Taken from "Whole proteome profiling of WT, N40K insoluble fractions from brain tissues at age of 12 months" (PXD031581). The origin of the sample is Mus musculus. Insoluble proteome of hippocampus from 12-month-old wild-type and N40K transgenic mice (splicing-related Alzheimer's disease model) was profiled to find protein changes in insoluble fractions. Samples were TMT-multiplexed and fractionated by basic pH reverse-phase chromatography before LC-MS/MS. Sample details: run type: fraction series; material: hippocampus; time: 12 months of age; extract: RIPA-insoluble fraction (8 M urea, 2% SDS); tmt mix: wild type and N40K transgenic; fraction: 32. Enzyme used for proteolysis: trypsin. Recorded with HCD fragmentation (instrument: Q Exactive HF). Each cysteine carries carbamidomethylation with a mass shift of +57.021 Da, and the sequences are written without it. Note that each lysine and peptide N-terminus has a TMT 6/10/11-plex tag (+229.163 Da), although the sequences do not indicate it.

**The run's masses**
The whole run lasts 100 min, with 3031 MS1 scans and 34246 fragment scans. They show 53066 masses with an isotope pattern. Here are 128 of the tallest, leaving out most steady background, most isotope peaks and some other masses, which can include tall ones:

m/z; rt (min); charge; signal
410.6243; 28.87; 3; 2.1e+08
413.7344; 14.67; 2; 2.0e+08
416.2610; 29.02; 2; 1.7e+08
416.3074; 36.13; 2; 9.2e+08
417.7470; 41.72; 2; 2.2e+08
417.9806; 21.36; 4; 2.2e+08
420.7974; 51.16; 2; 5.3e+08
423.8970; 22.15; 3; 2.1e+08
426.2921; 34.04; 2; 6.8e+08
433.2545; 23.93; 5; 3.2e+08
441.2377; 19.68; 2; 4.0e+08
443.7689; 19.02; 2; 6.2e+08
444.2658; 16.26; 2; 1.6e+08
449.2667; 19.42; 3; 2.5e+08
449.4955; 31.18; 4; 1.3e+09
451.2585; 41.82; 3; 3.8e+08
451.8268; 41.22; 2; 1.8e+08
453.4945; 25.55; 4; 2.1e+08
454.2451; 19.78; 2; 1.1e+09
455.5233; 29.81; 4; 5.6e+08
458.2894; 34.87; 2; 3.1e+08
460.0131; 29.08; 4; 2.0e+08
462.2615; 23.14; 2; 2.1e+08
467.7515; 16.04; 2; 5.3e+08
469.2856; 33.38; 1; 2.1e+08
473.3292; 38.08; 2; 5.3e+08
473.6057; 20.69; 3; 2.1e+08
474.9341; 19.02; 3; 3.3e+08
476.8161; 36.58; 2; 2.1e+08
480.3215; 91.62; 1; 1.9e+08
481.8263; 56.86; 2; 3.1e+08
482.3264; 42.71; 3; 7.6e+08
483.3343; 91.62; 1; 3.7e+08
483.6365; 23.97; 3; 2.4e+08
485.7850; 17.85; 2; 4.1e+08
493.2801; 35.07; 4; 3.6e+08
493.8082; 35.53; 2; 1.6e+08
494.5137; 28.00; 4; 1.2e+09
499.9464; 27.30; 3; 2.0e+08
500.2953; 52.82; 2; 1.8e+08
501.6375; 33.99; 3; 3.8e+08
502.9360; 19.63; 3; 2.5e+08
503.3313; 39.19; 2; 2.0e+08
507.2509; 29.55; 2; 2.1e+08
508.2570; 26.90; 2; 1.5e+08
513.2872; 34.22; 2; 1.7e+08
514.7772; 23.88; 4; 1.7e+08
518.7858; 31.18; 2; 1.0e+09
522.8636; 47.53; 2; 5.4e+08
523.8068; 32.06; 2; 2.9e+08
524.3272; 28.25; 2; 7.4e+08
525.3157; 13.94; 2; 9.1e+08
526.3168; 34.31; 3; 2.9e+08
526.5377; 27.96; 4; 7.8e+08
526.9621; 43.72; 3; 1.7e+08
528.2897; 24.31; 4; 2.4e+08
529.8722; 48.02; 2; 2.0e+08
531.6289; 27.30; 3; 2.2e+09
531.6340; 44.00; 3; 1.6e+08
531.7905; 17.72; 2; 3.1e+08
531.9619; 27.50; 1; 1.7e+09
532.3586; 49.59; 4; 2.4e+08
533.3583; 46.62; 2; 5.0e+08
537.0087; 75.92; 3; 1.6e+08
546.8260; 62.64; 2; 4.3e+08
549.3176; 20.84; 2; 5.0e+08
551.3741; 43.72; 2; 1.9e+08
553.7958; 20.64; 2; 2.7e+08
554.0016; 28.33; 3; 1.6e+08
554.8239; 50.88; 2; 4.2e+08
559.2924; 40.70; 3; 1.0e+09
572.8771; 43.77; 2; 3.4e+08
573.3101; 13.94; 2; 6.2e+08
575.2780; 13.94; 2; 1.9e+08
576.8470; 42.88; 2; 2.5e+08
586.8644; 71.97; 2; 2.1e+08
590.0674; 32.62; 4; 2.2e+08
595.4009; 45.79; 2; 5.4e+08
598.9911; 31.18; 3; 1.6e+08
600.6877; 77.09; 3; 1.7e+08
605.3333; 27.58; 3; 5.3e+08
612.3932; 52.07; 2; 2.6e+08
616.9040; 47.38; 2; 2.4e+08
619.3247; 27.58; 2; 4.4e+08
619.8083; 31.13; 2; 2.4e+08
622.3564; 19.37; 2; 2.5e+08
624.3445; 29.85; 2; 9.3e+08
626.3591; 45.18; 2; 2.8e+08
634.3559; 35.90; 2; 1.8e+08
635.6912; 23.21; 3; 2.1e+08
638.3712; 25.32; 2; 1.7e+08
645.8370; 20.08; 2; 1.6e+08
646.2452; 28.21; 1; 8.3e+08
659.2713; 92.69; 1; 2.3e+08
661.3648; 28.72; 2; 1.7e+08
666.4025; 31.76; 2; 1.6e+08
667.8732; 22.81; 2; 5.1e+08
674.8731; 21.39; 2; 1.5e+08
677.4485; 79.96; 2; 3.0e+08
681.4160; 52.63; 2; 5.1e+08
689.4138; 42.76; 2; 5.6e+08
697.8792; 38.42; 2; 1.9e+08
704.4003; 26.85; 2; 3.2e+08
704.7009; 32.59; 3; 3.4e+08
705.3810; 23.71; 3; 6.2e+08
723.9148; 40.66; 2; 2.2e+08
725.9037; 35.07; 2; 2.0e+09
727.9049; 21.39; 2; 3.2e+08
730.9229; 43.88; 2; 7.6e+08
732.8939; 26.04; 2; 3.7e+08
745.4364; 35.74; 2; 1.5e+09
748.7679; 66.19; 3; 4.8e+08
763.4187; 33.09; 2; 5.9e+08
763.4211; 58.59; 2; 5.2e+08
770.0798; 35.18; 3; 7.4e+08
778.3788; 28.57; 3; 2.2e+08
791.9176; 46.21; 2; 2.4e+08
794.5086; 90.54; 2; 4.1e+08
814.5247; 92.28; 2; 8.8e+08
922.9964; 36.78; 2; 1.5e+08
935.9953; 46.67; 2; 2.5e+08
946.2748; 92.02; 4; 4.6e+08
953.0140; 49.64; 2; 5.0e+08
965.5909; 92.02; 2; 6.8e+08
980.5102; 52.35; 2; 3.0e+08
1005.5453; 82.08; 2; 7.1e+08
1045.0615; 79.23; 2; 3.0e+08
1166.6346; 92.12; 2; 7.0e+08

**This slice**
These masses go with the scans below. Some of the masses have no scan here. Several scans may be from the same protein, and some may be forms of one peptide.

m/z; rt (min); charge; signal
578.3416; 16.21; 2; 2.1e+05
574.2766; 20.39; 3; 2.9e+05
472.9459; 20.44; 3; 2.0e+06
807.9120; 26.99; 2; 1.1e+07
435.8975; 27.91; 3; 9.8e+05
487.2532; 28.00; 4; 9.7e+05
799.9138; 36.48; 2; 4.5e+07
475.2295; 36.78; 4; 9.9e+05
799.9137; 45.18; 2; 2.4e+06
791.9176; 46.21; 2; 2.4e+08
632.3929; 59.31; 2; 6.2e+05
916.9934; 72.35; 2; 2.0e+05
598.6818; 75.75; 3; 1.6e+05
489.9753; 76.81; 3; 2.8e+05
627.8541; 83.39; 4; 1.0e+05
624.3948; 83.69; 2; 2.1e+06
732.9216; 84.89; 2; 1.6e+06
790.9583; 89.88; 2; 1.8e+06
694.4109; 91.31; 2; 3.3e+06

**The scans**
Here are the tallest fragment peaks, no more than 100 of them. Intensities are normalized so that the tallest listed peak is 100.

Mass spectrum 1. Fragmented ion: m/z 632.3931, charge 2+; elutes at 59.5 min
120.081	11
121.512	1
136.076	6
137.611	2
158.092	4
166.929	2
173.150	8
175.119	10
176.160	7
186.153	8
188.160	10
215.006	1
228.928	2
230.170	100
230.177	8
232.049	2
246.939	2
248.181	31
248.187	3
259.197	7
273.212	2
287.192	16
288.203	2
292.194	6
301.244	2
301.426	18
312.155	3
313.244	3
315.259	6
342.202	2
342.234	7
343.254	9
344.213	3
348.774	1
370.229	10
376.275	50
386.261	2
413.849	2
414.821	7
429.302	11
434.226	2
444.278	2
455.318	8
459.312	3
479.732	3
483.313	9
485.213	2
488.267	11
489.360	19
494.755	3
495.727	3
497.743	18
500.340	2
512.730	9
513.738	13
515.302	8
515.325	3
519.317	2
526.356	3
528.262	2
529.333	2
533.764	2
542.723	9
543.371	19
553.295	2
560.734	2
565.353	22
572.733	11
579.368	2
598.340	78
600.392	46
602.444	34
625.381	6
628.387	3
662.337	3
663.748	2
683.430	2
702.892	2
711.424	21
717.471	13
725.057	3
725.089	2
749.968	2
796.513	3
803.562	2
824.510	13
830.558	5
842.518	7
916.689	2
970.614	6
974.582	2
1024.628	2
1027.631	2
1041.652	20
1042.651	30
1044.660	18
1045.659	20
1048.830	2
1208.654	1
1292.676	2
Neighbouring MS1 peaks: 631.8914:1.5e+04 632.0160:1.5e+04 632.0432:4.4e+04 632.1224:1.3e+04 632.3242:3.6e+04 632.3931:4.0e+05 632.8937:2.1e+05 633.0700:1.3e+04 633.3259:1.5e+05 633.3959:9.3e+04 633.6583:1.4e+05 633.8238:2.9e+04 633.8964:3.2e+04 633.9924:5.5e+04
Best candidate: GM[Oxidation]LDLLK (0.99)
From: MAP kinase-activating death domain protein (Madd, Q80U28)
Annotated peaks:
whole tag 230.170
a1 259.197
b1 287.192
b2-CH4SO 370.229
y1 376.275
b2 434.226
b3-CH4SO 483.313
y2 489.360
a3 519.317
b4-CH4SO 598.340
precursor-CH4SO++ 600.392
y3 602.444
b4 662.337
b5-CH4SO 711.424
y4 717.471
b6-CH4SO 824.510
y5 830.558

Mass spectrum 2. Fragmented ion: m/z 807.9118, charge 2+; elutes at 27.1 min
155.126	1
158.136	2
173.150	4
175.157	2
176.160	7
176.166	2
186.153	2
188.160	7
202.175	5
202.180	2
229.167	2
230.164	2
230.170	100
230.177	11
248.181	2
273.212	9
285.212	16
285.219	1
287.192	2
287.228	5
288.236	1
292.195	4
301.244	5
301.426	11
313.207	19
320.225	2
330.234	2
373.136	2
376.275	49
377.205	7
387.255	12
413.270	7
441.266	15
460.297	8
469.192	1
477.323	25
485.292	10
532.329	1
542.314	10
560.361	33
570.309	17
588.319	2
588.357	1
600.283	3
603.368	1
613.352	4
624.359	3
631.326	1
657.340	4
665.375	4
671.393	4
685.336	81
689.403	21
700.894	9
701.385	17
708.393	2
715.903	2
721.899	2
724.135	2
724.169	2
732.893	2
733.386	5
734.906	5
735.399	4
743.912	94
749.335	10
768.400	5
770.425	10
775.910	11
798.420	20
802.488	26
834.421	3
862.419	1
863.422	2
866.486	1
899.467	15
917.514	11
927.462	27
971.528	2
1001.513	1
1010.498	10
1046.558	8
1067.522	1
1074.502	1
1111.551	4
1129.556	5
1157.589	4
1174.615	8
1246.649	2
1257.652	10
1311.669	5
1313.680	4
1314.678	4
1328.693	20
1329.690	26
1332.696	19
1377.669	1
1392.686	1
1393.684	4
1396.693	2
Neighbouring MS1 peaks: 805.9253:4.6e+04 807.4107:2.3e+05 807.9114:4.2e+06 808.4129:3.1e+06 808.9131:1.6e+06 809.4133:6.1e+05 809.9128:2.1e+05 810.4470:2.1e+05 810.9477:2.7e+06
Best candidate: M[Oxidation]QEDIEM[Oxidation]TK (0.90)
From: Excitatory amino acid transporter 2 (Slc1a2, P43006)
Annotated peaks:
whole tag 230.170
y1 376.275
b1 377.205
b2-CH4SO 441.266
y2-NH3 460.297
y2 477.323
y3-CH4SO 560.361
b3-CH4SO 570.309
y3 624.359
b4-CH4SO 685.336
y4-CH4SO 689.403
y4-H2O 735.399
b4 749.335
precursor-CH4SO++ 775.910
b5-CH4SO 798.420
y5-CH4SO 802.488
a5 834.421
b5 862.419
y5 866.486
y6-CH4SO 917.514
b6-CH4SO 927.462
y7-CH4SO 1046.558
b7-CH4SO 1074.502
y8-CH4SO 1174.615

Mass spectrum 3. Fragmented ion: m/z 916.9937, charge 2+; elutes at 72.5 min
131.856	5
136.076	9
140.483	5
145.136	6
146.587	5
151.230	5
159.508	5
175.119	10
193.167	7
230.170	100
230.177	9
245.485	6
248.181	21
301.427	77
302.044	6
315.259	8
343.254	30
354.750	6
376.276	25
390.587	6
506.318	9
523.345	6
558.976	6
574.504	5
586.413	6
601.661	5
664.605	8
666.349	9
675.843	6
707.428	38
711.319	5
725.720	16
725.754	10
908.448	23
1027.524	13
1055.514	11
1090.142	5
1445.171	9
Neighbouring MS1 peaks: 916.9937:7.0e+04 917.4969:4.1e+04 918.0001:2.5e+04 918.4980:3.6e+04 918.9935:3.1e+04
Best candidate: LYCQNFAPSFK (0.99)
From: Nucleus accumbens-associated protein 2 (Nacc2, Q9DCM7)
Annotated peaks:
immonium Y 136.076
whole tag 230.170
a1 315.259
b1 343.254
y1 376.276
b2 506.318
y2 523.345
b3 666.349
y4 707.428
b5 908.448
a6 1027.524
b6 1055.514

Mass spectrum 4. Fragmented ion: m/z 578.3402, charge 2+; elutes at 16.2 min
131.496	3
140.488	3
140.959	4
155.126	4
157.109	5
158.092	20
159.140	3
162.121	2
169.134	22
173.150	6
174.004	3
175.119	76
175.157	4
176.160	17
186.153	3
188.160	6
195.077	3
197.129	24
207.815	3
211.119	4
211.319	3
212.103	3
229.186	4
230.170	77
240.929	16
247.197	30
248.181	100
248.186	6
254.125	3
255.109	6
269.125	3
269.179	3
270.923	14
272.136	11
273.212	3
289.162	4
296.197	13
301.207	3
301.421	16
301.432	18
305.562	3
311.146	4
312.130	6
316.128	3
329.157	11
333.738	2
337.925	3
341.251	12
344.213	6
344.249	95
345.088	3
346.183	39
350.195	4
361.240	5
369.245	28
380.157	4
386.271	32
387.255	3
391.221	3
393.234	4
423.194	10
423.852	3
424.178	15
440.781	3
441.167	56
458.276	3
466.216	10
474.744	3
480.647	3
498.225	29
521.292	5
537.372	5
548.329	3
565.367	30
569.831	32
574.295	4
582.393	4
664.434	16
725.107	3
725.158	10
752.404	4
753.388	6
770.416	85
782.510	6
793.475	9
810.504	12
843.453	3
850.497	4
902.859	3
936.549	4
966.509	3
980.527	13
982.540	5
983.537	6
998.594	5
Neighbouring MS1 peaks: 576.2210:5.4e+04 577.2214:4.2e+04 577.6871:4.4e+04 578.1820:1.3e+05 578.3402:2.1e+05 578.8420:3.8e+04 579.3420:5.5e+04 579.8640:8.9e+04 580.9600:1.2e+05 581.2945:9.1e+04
Best candidate: RPVVEGNR (0.90)
From: Phospholipase D1 (Pld1, Q9Z280)
Annotated peaks:
y1-H2O 157.109
y1-NH3 158.092
y1 175.119
whole tag 230.170
y2-NH3 272.136
y2 289.162
PVV internal 296.197
y3-NH3 329.157
y3 346.183
b1 386.271
b3-NH3 565.367
precursor-NH3++ 569.831
y5 574.295
b3 582.393
b4-NH3 664.434
y7-H2O 752.404
y7-NH3 753.388
y7 770.416
a5 782.510
b5-NH3 793.475
b5 810.504
b6-NH3 850.497

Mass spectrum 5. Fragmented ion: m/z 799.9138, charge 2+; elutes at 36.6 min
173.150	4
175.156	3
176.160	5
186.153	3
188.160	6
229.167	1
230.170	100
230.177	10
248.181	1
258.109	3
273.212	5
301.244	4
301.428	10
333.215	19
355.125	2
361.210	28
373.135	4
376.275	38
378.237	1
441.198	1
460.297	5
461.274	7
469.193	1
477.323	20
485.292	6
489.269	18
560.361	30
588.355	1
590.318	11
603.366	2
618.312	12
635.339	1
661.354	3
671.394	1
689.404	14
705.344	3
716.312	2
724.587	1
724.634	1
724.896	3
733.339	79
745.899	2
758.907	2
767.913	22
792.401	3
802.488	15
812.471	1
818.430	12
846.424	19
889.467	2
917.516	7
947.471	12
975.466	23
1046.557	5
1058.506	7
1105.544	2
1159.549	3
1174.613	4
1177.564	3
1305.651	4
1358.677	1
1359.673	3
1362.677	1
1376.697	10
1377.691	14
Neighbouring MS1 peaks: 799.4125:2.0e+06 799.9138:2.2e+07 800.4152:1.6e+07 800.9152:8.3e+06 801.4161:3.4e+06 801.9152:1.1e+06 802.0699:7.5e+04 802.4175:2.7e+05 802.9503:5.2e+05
Relative to scan 2, the neutral mass is about 16.00 Da lighter. Recurring here: scan 2's y1 and y2. Moved by the same mass: that scan's b1 to 361.210, b4 to 733.339, b5 to 846.424.
Best candidate: MQEDIEM[Oxidation]TK (0.99)
From: Excitatory amino acid transporter 2 (Slc1a2, P43006)
Annotated peaks:
whole tag 230.170
QE internal 258.109
a1 333.215
QED-H2O internal 355.125
b1 361.210
QED internal 373.135
y1 376.275
y2-NH3 460.297
a2 461.274
y2 477.323
b2 489.269
y3-CH4SO 560.361
a3 590.318
b3 618.312
y4-CH4SO 689.404
a4 705.344
b4-NH3 716.312
b4 733.339
precursor-CH4SO++ 767.913
y5-CH4SO 802.488
a5 818.430
b5 846.424
y6-CH4SO 917.516
a6 947.471
b6 975.466
y7-CH4SO 1046.557
b7-CH4SO 1058.506
b8-CH4SO 1159.549
y8-CH4SO 1174.613

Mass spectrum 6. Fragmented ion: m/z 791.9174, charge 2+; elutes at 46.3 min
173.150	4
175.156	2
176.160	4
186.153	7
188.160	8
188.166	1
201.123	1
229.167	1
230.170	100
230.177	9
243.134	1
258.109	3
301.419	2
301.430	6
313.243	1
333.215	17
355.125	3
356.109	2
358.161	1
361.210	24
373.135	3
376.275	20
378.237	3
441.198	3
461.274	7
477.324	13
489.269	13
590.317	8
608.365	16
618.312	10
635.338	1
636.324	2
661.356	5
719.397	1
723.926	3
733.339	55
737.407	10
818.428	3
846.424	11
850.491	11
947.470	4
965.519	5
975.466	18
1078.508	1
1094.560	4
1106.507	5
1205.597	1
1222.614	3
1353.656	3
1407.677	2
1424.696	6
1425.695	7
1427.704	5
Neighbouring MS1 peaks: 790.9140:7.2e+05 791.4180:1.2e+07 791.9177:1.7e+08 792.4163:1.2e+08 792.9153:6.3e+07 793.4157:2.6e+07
Compared with scan 5, this peptide measures about 15.99 Da lighter. Recurring here: that scan's b1, b2, b3, b4, b5, b6, y1 and y2.
Best candidate: MQEDIEMTK (0.99)
From: Excitatory amino acid transporter 2 (Slc1a2, P43006)
Annotated peaks:
whole tag 230.170
IE internal 243.134
QE internal 258.109
a1 333.215
QED-H2O internal 355.125
EDI internal 358.161
b1 361.210
QED internal 373.135
y1 376.275
a2 461.274
y2 477.324
b2 489.269
a3 590.317
y3 608.365
b3 618.312
y4-H2O 719.397
b4 733.339
y4 737.407
a5 818.428
b5 846.424
y5 850.491
a6 947.470
y6 965.519
b6 975.466
a7 1078.508
y7 1094.560
b7 1106.507
y8-NH3 1205.597
y8 1222.614

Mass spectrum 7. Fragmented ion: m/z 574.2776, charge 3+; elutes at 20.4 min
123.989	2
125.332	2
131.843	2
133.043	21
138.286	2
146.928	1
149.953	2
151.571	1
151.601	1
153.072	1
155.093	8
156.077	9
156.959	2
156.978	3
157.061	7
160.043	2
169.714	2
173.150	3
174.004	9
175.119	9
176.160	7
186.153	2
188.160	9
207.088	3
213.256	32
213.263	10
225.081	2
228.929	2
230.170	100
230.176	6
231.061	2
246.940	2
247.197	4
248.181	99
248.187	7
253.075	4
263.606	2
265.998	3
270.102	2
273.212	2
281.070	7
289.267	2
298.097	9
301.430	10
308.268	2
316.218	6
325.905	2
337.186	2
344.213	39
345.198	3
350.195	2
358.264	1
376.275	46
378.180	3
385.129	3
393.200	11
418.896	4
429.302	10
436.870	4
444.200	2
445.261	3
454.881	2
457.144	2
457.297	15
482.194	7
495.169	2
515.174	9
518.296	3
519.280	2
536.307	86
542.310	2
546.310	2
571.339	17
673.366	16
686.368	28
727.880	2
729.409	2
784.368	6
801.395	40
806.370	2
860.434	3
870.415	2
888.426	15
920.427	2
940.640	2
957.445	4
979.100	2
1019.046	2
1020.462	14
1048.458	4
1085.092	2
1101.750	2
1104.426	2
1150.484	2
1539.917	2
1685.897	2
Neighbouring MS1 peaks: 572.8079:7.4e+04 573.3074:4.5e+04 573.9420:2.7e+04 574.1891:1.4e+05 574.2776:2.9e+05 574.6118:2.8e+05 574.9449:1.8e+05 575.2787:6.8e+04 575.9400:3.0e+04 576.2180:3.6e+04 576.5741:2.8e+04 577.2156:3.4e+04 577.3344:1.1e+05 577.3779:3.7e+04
Best candidate: NLNDDSCHCK (0.99)
From: Oxysterol-binding protein-related protein 3 (Osbpl3, Q9DBS9)
Annotated peaks:
immonium C(cam) 133.043
whole tag 230.170
a1 316.218
y3++ 337.186
b1 344.213
y1-H2O 358.264
y1 376.275
SCH internal 385.129
a2 429.302
b2 457.297
y2-H2O 518.296
y2-NH3 519.280
y2 536.307
b3 571.339
y3 673.366
b4 686.368
b5-NH3 784.368
b5 801.395
a6 860.434
b6-H2O 870.415
b6 888.426
y5 920.427
a7 1020.462
b7 1048.458
y7 1150.484

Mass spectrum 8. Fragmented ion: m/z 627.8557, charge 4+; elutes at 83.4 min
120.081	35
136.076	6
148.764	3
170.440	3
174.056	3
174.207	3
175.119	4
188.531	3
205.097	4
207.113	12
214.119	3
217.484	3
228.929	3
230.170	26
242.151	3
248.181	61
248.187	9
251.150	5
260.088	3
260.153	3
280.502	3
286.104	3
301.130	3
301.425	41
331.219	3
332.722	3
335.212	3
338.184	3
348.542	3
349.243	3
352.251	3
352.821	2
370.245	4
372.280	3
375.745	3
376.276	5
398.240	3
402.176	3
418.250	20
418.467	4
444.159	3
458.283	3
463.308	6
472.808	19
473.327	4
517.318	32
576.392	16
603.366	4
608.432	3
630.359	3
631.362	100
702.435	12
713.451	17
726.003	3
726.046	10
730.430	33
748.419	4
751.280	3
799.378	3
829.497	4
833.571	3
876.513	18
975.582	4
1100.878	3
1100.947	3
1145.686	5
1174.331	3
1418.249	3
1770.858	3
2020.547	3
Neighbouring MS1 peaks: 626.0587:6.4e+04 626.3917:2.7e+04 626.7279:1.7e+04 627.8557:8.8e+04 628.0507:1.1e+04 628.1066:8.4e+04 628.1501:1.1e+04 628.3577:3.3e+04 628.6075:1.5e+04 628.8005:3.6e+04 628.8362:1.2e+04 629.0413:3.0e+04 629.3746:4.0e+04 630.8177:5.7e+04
Best candidate: TSVNVVGDSFGAGIVYHLSK (0.99)
From: Excitatory amino acid transporter 2 (Slc1a2, P43006)
Annotated peaks:
immonium F 120.081
immonium Y 136.076
FG internal 205.097
VN internal 214.119
whole tag 230.170
AGI internal 242.151
HL internal 251.150
GDS internal 260.088
YH internal 301.130
b1 331.219
HLS internal 338.184
y1 376.276
b2 418.250
y2 463.308
b3 517.318
y3 576.392
a4 603.366
b4 631.362
a5 702.435
y4 713.451
b5 730.430
b6 829.497
y5 876.513
y6 975.582
y8 1145.686

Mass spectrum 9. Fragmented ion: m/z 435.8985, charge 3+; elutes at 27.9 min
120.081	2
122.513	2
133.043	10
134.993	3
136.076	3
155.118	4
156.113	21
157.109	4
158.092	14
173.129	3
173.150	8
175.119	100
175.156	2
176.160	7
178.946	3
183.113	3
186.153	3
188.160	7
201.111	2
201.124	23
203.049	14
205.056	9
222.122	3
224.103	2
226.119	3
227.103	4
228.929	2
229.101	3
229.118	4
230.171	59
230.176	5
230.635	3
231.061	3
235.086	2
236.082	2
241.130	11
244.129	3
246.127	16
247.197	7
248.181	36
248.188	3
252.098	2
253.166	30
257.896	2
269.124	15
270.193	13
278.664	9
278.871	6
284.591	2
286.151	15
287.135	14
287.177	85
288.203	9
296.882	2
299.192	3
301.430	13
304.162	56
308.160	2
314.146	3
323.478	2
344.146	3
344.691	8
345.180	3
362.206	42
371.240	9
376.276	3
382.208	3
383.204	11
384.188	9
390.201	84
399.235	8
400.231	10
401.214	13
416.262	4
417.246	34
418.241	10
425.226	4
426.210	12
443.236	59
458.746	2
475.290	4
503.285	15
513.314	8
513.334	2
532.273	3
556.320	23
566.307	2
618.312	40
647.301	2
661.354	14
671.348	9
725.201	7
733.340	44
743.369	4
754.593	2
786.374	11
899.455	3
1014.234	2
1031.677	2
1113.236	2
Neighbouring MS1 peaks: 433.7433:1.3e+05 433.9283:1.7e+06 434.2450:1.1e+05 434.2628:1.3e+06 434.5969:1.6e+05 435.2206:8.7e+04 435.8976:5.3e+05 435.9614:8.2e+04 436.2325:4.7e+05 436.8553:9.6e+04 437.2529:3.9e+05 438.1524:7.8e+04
Best candidate: CLDDLRER (0.99)
From: Elongation factor-like GTPase 1 (Efl1, Q8C0D5)
Annotated peaks:
immonium C(cam) 133.043
y1-H2O 157.109
y1-NH3 158.092
y1 175.119
LD-CO internal 201.124
y3-NH3++ 222.122
LD internal 229.118
whole tag 230.171
y3++ 230.635
DD internal 231.061
LR internal 270.193
y4-NH3++ 278.664
y2-H2O 286.151
y2-NH3 287.135
y4++ 287.177
y2 304.162
LDD internal 344.146
y5++ 344.691
a1 362.206
b1 390.201
LRE internal 399.235
y3-NH3 443.236
y7++ 458.746
a2 475.290
b2 503.285
y4-NH3 556.320
b3 618.312
y5-NH3 671.348
b4 733.340
y6-NH3 786.374
y7-NH3 899.455

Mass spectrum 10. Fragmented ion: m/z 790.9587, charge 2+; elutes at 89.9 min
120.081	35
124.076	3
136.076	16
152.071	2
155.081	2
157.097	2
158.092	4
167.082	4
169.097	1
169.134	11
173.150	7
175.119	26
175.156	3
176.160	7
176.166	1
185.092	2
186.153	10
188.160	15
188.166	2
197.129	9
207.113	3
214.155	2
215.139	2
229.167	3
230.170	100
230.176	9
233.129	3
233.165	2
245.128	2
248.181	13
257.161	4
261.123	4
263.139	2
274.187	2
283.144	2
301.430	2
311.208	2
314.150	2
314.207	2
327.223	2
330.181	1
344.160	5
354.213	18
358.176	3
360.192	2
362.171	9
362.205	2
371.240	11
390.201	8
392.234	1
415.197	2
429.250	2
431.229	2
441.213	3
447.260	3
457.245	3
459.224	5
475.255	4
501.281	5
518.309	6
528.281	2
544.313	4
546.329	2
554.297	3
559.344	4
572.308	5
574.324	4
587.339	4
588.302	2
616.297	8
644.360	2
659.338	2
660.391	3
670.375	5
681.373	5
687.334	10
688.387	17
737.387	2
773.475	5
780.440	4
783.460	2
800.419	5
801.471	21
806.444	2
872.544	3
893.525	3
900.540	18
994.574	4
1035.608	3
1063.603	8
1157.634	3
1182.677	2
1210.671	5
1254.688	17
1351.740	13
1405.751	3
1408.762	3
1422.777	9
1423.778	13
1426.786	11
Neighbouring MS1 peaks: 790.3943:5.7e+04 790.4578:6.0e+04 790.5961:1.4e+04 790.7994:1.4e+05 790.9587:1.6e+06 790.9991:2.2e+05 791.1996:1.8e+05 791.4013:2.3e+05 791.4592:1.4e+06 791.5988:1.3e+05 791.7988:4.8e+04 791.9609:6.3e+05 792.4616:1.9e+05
Best candidate: PPYTIVYFPVR (0.99)
From: Glutathione S-transferase P 1 (Gstp1, P19157)
Annotated peaks:
immonium F 120.081
immonium Y 136.076
y1-NH3 158.092
y1 175.119
whole tag 230.170
y2-NH3 257.161
y2 274.187
TIV internal 314.207
b1 327.223
PYT-H2O internal 344.160
y3-NH3 354.213
PYT internal 362.171
y3 371.240
PYTI internal 475.255
y4-NH3 501.281
y4 518.309
a3 559.344
PYTIV internal 574.324
b3 587.339
a4 660.391
b4-H2O 670.375
y5 681.373
b4 688.387
PYTIVY internal 737.387
a5 773.475
y6 780.440
b5-H2O 783.460
b5 801.471
a6 872.544
y7 893.525
b6 900.540
y8 994.574
a7 1035.608
b7 1063.603
y9 1157.634
a8 1182.677
b8 1210.671
y10 1254.688

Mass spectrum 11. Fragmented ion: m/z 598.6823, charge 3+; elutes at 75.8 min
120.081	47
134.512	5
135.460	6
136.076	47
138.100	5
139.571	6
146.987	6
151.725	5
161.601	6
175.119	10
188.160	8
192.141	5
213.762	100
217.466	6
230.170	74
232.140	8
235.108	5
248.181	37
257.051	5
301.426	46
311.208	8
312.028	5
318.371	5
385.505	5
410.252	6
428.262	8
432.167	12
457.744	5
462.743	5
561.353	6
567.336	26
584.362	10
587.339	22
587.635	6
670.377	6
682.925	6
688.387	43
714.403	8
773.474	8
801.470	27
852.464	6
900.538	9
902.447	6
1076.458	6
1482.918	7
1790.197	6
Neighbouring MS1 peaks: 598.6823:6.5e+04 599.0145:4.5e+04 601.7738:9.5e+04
Relative to scan 10, the neutral mass is about 213.12 Da heavier. Recurring here: that scan's b3, b4, b5, b6 and y1. Shifted by that mass: that scan's y3 to 584.362 (y5 here).
Best candidate: PPYTIVYFPVRGR (0.99)
From: Glutathione S-transferase P 1 (Gstp1, P19157)
Annotated peaks:
immonium F 120.081
immonium Y 136.076
y1 175.119
whole tag 230.170
y2 232.140
PVRG internal 410.252
y5-NH3 567.336
y5 584.362
b3 587.339
b4-H2O 670.377
b4 688.387
y6-NH3 714.403
a5 773.474
b5 801.470
b6 900.538

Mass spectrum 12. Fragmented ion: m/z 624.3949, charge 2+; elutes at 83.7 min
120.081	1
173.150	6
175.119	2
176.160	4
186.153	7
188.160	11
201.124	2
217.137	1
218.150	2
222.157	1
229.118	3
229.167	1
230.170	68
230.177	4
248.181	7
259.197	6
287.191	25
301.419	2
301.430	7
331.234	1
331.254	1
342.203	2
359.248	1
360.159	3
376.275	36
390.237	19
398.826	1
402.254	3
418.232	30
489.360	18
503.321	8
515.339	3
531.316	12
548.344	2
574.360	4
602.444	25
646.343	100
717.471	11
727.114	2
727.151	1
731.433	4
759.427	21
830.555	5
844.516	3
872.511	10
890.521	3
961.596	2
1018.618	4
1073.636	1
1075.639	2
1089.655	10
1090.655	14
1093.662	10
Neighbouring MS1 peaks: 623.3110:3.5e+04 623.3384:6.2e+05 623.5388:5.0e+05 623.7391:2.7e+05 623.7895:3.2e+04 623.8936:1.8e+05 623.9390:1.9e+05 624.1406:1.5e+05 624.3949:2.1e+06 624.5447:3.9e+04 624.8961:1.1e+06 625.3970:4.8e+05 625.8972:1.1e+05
Relative to scan 1, this peptide measures about 16.00 Da lighter. Recurring here: scan 1's b1, y1, y2, y3, y4 and y5. Shifted by that mass: scan 1's b2 to 418.232, b4 to 646.343.
Best candidate: GMLDLLK (0.99)
From: MAP kinase-activating death domain protein (Madd, Q80U28)
Annotated peaks:
LD-CO internal 201.124
LD internal 229.118
whole tag 230.170
a1 259.197
b1 287.191
LDL internal 342.203
y1-NH3 359.248
MLD internal 360.159
y1 376.275
a2 390.237
b2 418.232
y2 489.360
a3 503.321
b3 531.316
y3 602.444
b4 646.343
y4 717.471
a5 731.433
b5 759.427
y5 830.555
a6 844.516
b6 872.511
y6 961.596

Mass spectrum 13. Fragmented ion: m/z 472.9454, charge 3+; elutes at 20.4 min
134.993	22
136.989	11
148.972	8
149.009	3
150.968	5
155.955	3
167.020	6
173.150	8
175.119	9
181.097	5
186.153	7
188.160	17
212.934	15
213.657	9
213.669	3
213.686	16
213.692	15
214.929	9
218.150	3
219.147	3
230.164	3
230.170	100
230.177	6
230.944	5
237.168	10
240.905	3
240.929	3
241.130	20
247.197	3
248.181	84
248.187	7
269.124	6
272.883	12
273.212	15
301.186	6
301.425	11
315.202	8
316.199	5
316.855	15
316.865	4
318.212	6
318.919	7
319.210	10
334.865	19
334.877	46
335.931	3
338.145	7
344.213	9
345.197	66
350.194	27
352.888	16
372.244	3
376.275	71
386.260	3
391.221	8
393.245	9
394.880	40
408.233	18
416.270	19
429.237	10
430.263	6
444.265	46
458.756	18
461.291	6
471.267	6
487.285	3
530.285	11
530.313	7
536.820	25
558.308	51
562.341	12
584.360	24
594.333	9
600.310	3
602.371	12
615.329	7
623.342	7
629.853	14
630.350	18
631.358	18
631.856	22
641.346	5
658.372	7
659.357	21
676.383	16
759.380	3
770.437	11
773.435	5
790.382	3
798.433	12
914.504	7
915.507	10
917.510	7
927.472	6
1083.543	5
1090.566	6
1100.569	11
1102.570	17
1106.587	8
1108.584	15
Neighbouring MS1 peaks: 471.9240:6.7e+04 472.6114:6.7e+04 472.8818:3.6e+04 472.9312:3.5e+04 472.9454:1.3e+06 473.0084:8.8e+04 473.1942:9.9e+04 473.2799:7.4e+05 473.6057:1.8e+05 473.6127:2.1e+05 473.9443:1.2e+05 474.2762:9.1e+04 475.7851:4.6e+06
Best candidate: DVNTREPK (0.99)
From: Serine/threonine-protein phosphatase 6 catalytic subunit (Ppp6c, Q9CQR6)
Annotated peaks:
whole tag 230.170
y2++ 237.168
b1 345.197
y1 376.275
b5++ 408.233
a2 416.270
y5++ 430.263
b2 444.265
VNTR internal 471.267
y6++ 487.285
a3 530.313
y7++ 536.820
b3 558.308
y3-H2O 584.360
y3 602.371
a4 631.358
b4-H2O 641.346
b4 659.357
b5-NH3 798.433
b6-NH3 927.472

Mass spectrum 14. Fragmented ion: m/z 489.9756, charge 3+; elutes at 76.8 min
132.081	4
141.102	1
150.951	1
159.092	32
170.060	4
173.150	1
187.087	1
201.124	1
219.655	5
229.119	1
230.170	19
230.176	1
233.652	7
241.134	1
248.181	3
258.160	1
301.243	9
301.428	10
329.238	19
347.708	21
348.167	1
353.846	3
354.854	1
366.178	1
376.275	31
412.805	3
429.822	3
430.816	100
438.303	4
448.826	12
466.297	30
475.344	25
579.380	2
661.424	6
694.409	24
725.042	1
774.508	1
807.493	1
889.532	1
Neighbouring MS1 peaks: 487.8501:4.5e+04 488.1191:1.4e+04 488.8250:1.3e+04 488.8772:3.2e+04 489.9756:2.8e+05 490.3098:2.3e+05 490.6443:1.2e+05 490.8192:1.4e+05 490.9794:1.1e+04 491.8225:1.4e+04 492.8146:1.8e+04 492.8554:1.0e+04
Best candidate: VHLDLWVK (0.99)
From: Nucleolar transcription factor 1 (Ubtf, P25976)
Annotated peaks:
immonium W 159.092
LD-CO internal 201.124
LD internal 229.119
whole tag 230.170
b2++ 233.652
a1 301.243
b1 329.238
b4++ 347.708
HLD internal 366.178
y1 376.275
a2 438.303
b2 466.297
y2 475.344
b3 579.380
y3 661.424
b4 694.409
y4 774.508
b5 807.493
y5 889.532

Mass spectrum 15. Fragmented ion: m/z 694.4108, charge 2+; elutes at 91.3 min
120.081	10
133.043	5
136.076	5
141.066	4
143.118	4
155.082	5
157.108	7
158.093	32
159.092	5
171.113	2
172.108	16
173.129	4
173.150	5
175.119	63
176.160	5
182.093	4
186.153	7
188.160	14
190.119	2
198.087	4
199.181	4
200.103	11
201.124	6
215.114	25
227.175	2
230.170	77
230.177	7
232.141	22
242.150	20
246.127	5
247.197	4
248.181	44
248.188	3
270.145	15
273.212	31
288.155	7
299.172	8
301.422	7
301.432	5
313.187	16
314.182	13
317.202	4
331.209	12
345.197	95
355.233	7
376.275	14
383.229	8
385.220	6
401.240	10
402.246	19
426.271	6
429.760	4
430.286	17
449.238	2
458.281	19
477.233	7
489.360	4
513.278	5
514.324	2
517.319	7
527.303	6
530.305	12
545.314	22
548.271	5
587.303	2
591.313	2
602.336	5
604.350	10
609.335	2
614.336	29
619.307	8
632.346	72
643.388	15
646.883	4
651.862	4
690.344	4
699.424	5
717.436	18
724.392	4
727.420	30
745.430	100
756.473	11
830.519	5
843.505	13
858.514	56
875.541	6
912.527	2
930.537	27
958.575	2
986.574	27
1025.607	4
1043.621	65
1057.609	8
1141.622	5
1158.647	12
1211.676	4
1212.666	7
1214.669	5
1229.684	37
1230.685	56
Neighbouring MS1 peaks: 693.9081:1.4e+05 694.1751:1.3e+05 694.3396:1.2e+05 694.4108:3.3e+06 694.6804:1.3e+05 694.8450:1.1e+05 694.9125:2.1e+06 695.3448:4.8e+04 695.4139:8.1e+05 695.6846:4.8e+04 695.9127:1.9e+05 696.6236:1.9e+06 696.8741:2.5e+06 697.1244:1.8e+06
Best candidate: DLSSLLQAVGR (0.99)
From: Exportin-6 (Xpo6, Q924Z6)
Annotated peaks:
AV-CO internal 143.118
y1-H2O 157.108
y1-NH3 158.093
AV internal 171.113
QA-CO internal 172.108
LS-CO internal 173.129
y1 175.119
LL-CO internal 199.181
QA internal 200.103
LS internal 201.124
y2-NH3 215.114
LL internal 227.175
whole tag 230.170
y2 232.141
LQ internal 242.150
LSS-H2O internal 270.145
LSS internal 288.155
QAV internal 299.172
LQA internal 313.187
y3-NH3 314.182
a1 317.202
y3 331.209
b1 345.197
LLQ internal 355.233
y4-NH3 385.220
LSSL internal 401.240
y4 402.246
LLQA internal 426.271
a2 430.286
b2 458.281
y5-NH3 513.278
a3 517.319
b3-H2O 527.303
y5 530.305
b3 545.314
a4 604.350
b4-H2O 614.336
b4 632.346
y6 643.388
a5 717.436
b5-H2O 727.420
b5 745.430
y7 756.473
a6 830.519
y8 843.505
b6 858.514
y9-H2O 912.527
y9 930.537
a7 958.575
b7 986.574
y10-H2O 1025.607
y10 1043.621
b8 1057.609

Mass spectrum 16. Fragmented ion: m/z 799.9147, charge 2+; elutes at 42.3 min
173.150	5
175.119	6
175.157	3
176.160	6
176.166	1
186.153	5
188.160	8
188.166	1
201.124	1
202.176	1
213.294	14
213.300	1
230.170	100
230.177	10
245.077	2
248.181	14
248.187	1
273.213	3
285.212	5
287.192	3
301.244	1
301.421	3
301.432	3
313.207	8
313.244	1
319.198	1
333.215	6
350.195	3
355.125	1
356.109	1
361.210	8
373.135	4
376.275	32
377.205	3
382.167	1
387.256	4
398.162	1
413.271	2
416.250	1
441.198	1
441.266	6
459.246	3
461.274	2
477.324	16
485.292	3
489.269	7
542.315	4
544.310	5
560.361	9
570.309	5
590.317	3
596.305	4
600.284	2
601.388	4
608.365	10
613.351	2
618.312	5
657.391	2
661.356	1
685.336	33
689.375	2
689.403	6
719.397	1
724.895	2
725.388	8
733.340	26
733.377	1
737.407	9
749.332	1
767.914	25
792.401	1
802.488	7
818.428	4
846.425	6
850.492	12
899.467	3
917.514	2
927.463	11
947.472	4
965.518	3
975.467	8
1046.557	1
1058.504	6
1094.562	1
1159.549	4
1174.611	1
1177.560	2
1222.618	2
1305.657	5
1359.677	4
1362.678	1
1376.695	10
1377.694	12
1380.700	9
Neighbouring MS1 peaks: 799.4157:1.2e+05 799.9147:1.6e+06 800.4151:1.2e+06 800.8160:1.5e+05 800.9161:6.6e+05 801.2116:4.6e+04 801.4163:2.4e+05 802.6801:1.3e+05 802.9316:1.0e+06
Against scan 2, the neutral mass is about 15.99 Da lighter. The peaks in common include scan 2's b1, b4, y1 and y2. Shifted by that mass: scan 2's y3 to 608.365, y5 to 850.492.
Best candidate: M[Oxidation]QEDIEMTK (0.98)
From: Excitatory amino acid transporter 2 (Slc1a2, P43006)
Annotated peaks:
whole tag 230.170
y1 376.275
b1 377.205
b2-CH4SO 441.266
y2 477.324
b3-CH4SO 570.309
y3 608.365
b4-CH4SO 685.336
y4-H2O 719.397
y4 737.407
b4 749.332
precursor-CH4SO++ 767.914
y5 850.492
b6-CH4SO 927.463
y6 965.518
b7-CH4SO 1058.504
y7 1094.562
b8-CH4SO 1159.549
y8 1222.618

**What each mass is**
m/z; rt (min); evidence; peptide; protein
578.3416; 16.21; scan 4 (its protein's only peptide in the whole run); RPVVEGNR; Pld1 (rests on one peptide)
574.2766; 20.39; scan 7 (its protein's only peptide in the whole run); NLNDDSCHCK; Osbpl3 (rests on one peptide)
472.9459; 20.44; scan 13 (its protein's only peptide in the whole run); DVNTREPK; Ppp6c (rests on one peptide)
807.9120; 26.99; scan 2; M[Oxidation]QEDIEM[Oxidation]TK; Slc1a2
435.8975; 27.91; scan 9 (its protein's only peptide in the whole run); CLDDLRER; Efl1 (rests on one peptide)
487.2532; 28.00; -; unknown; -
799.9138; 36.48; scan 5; MQEDIEM[Oxidation]TK; Slc1a2
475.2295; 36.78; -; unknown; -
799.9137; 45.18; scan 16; M[Oxidation]QEDIEMTK; Slc1a2
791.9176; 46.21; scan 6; MQEDIEMTK; Slc1a2
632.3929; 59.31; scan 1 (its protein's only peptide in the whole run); GM[Oxidation]LDLLK; Madd (rests on one peptide)
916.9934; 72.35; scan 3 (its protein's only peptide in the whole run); LYCQNFAPSFK; Nacc2 (rests on one peptide)
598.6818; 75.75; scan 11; PPYTIVYFPVRGR; Gstp1
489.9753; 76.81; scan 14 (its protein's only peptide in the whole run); VHLDLWVK; Ubtf (rests on one peptide)
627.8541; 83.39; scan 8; TSVNVVGDSFGAGIVYHLSK; Slc1a2
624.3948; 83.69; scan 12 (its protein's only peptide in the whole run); GMLDLLK; Madd (rests on one peptide)
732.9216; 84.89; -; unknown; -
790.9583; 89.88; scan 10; PPYTIVYFPVR; Gstp1
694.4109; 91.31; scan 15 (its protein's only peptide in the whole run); DLSSLLQAVGR; Xpo6 (rests on one peptide)

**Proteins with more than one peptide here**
- Scans 2, 5, 6, 8 and 16: 2 peptides of Excitatory amino acid transporter 2 (Slc1a2, P43006). These scans cover residues 478-497 and 509-517 of its 572 residues.
- Scans 10 and 11: 2 peptides of Glutathione S-transferase P 1 (Gstp1, P19157). These scans cover residues 2-14 of its 210 residues.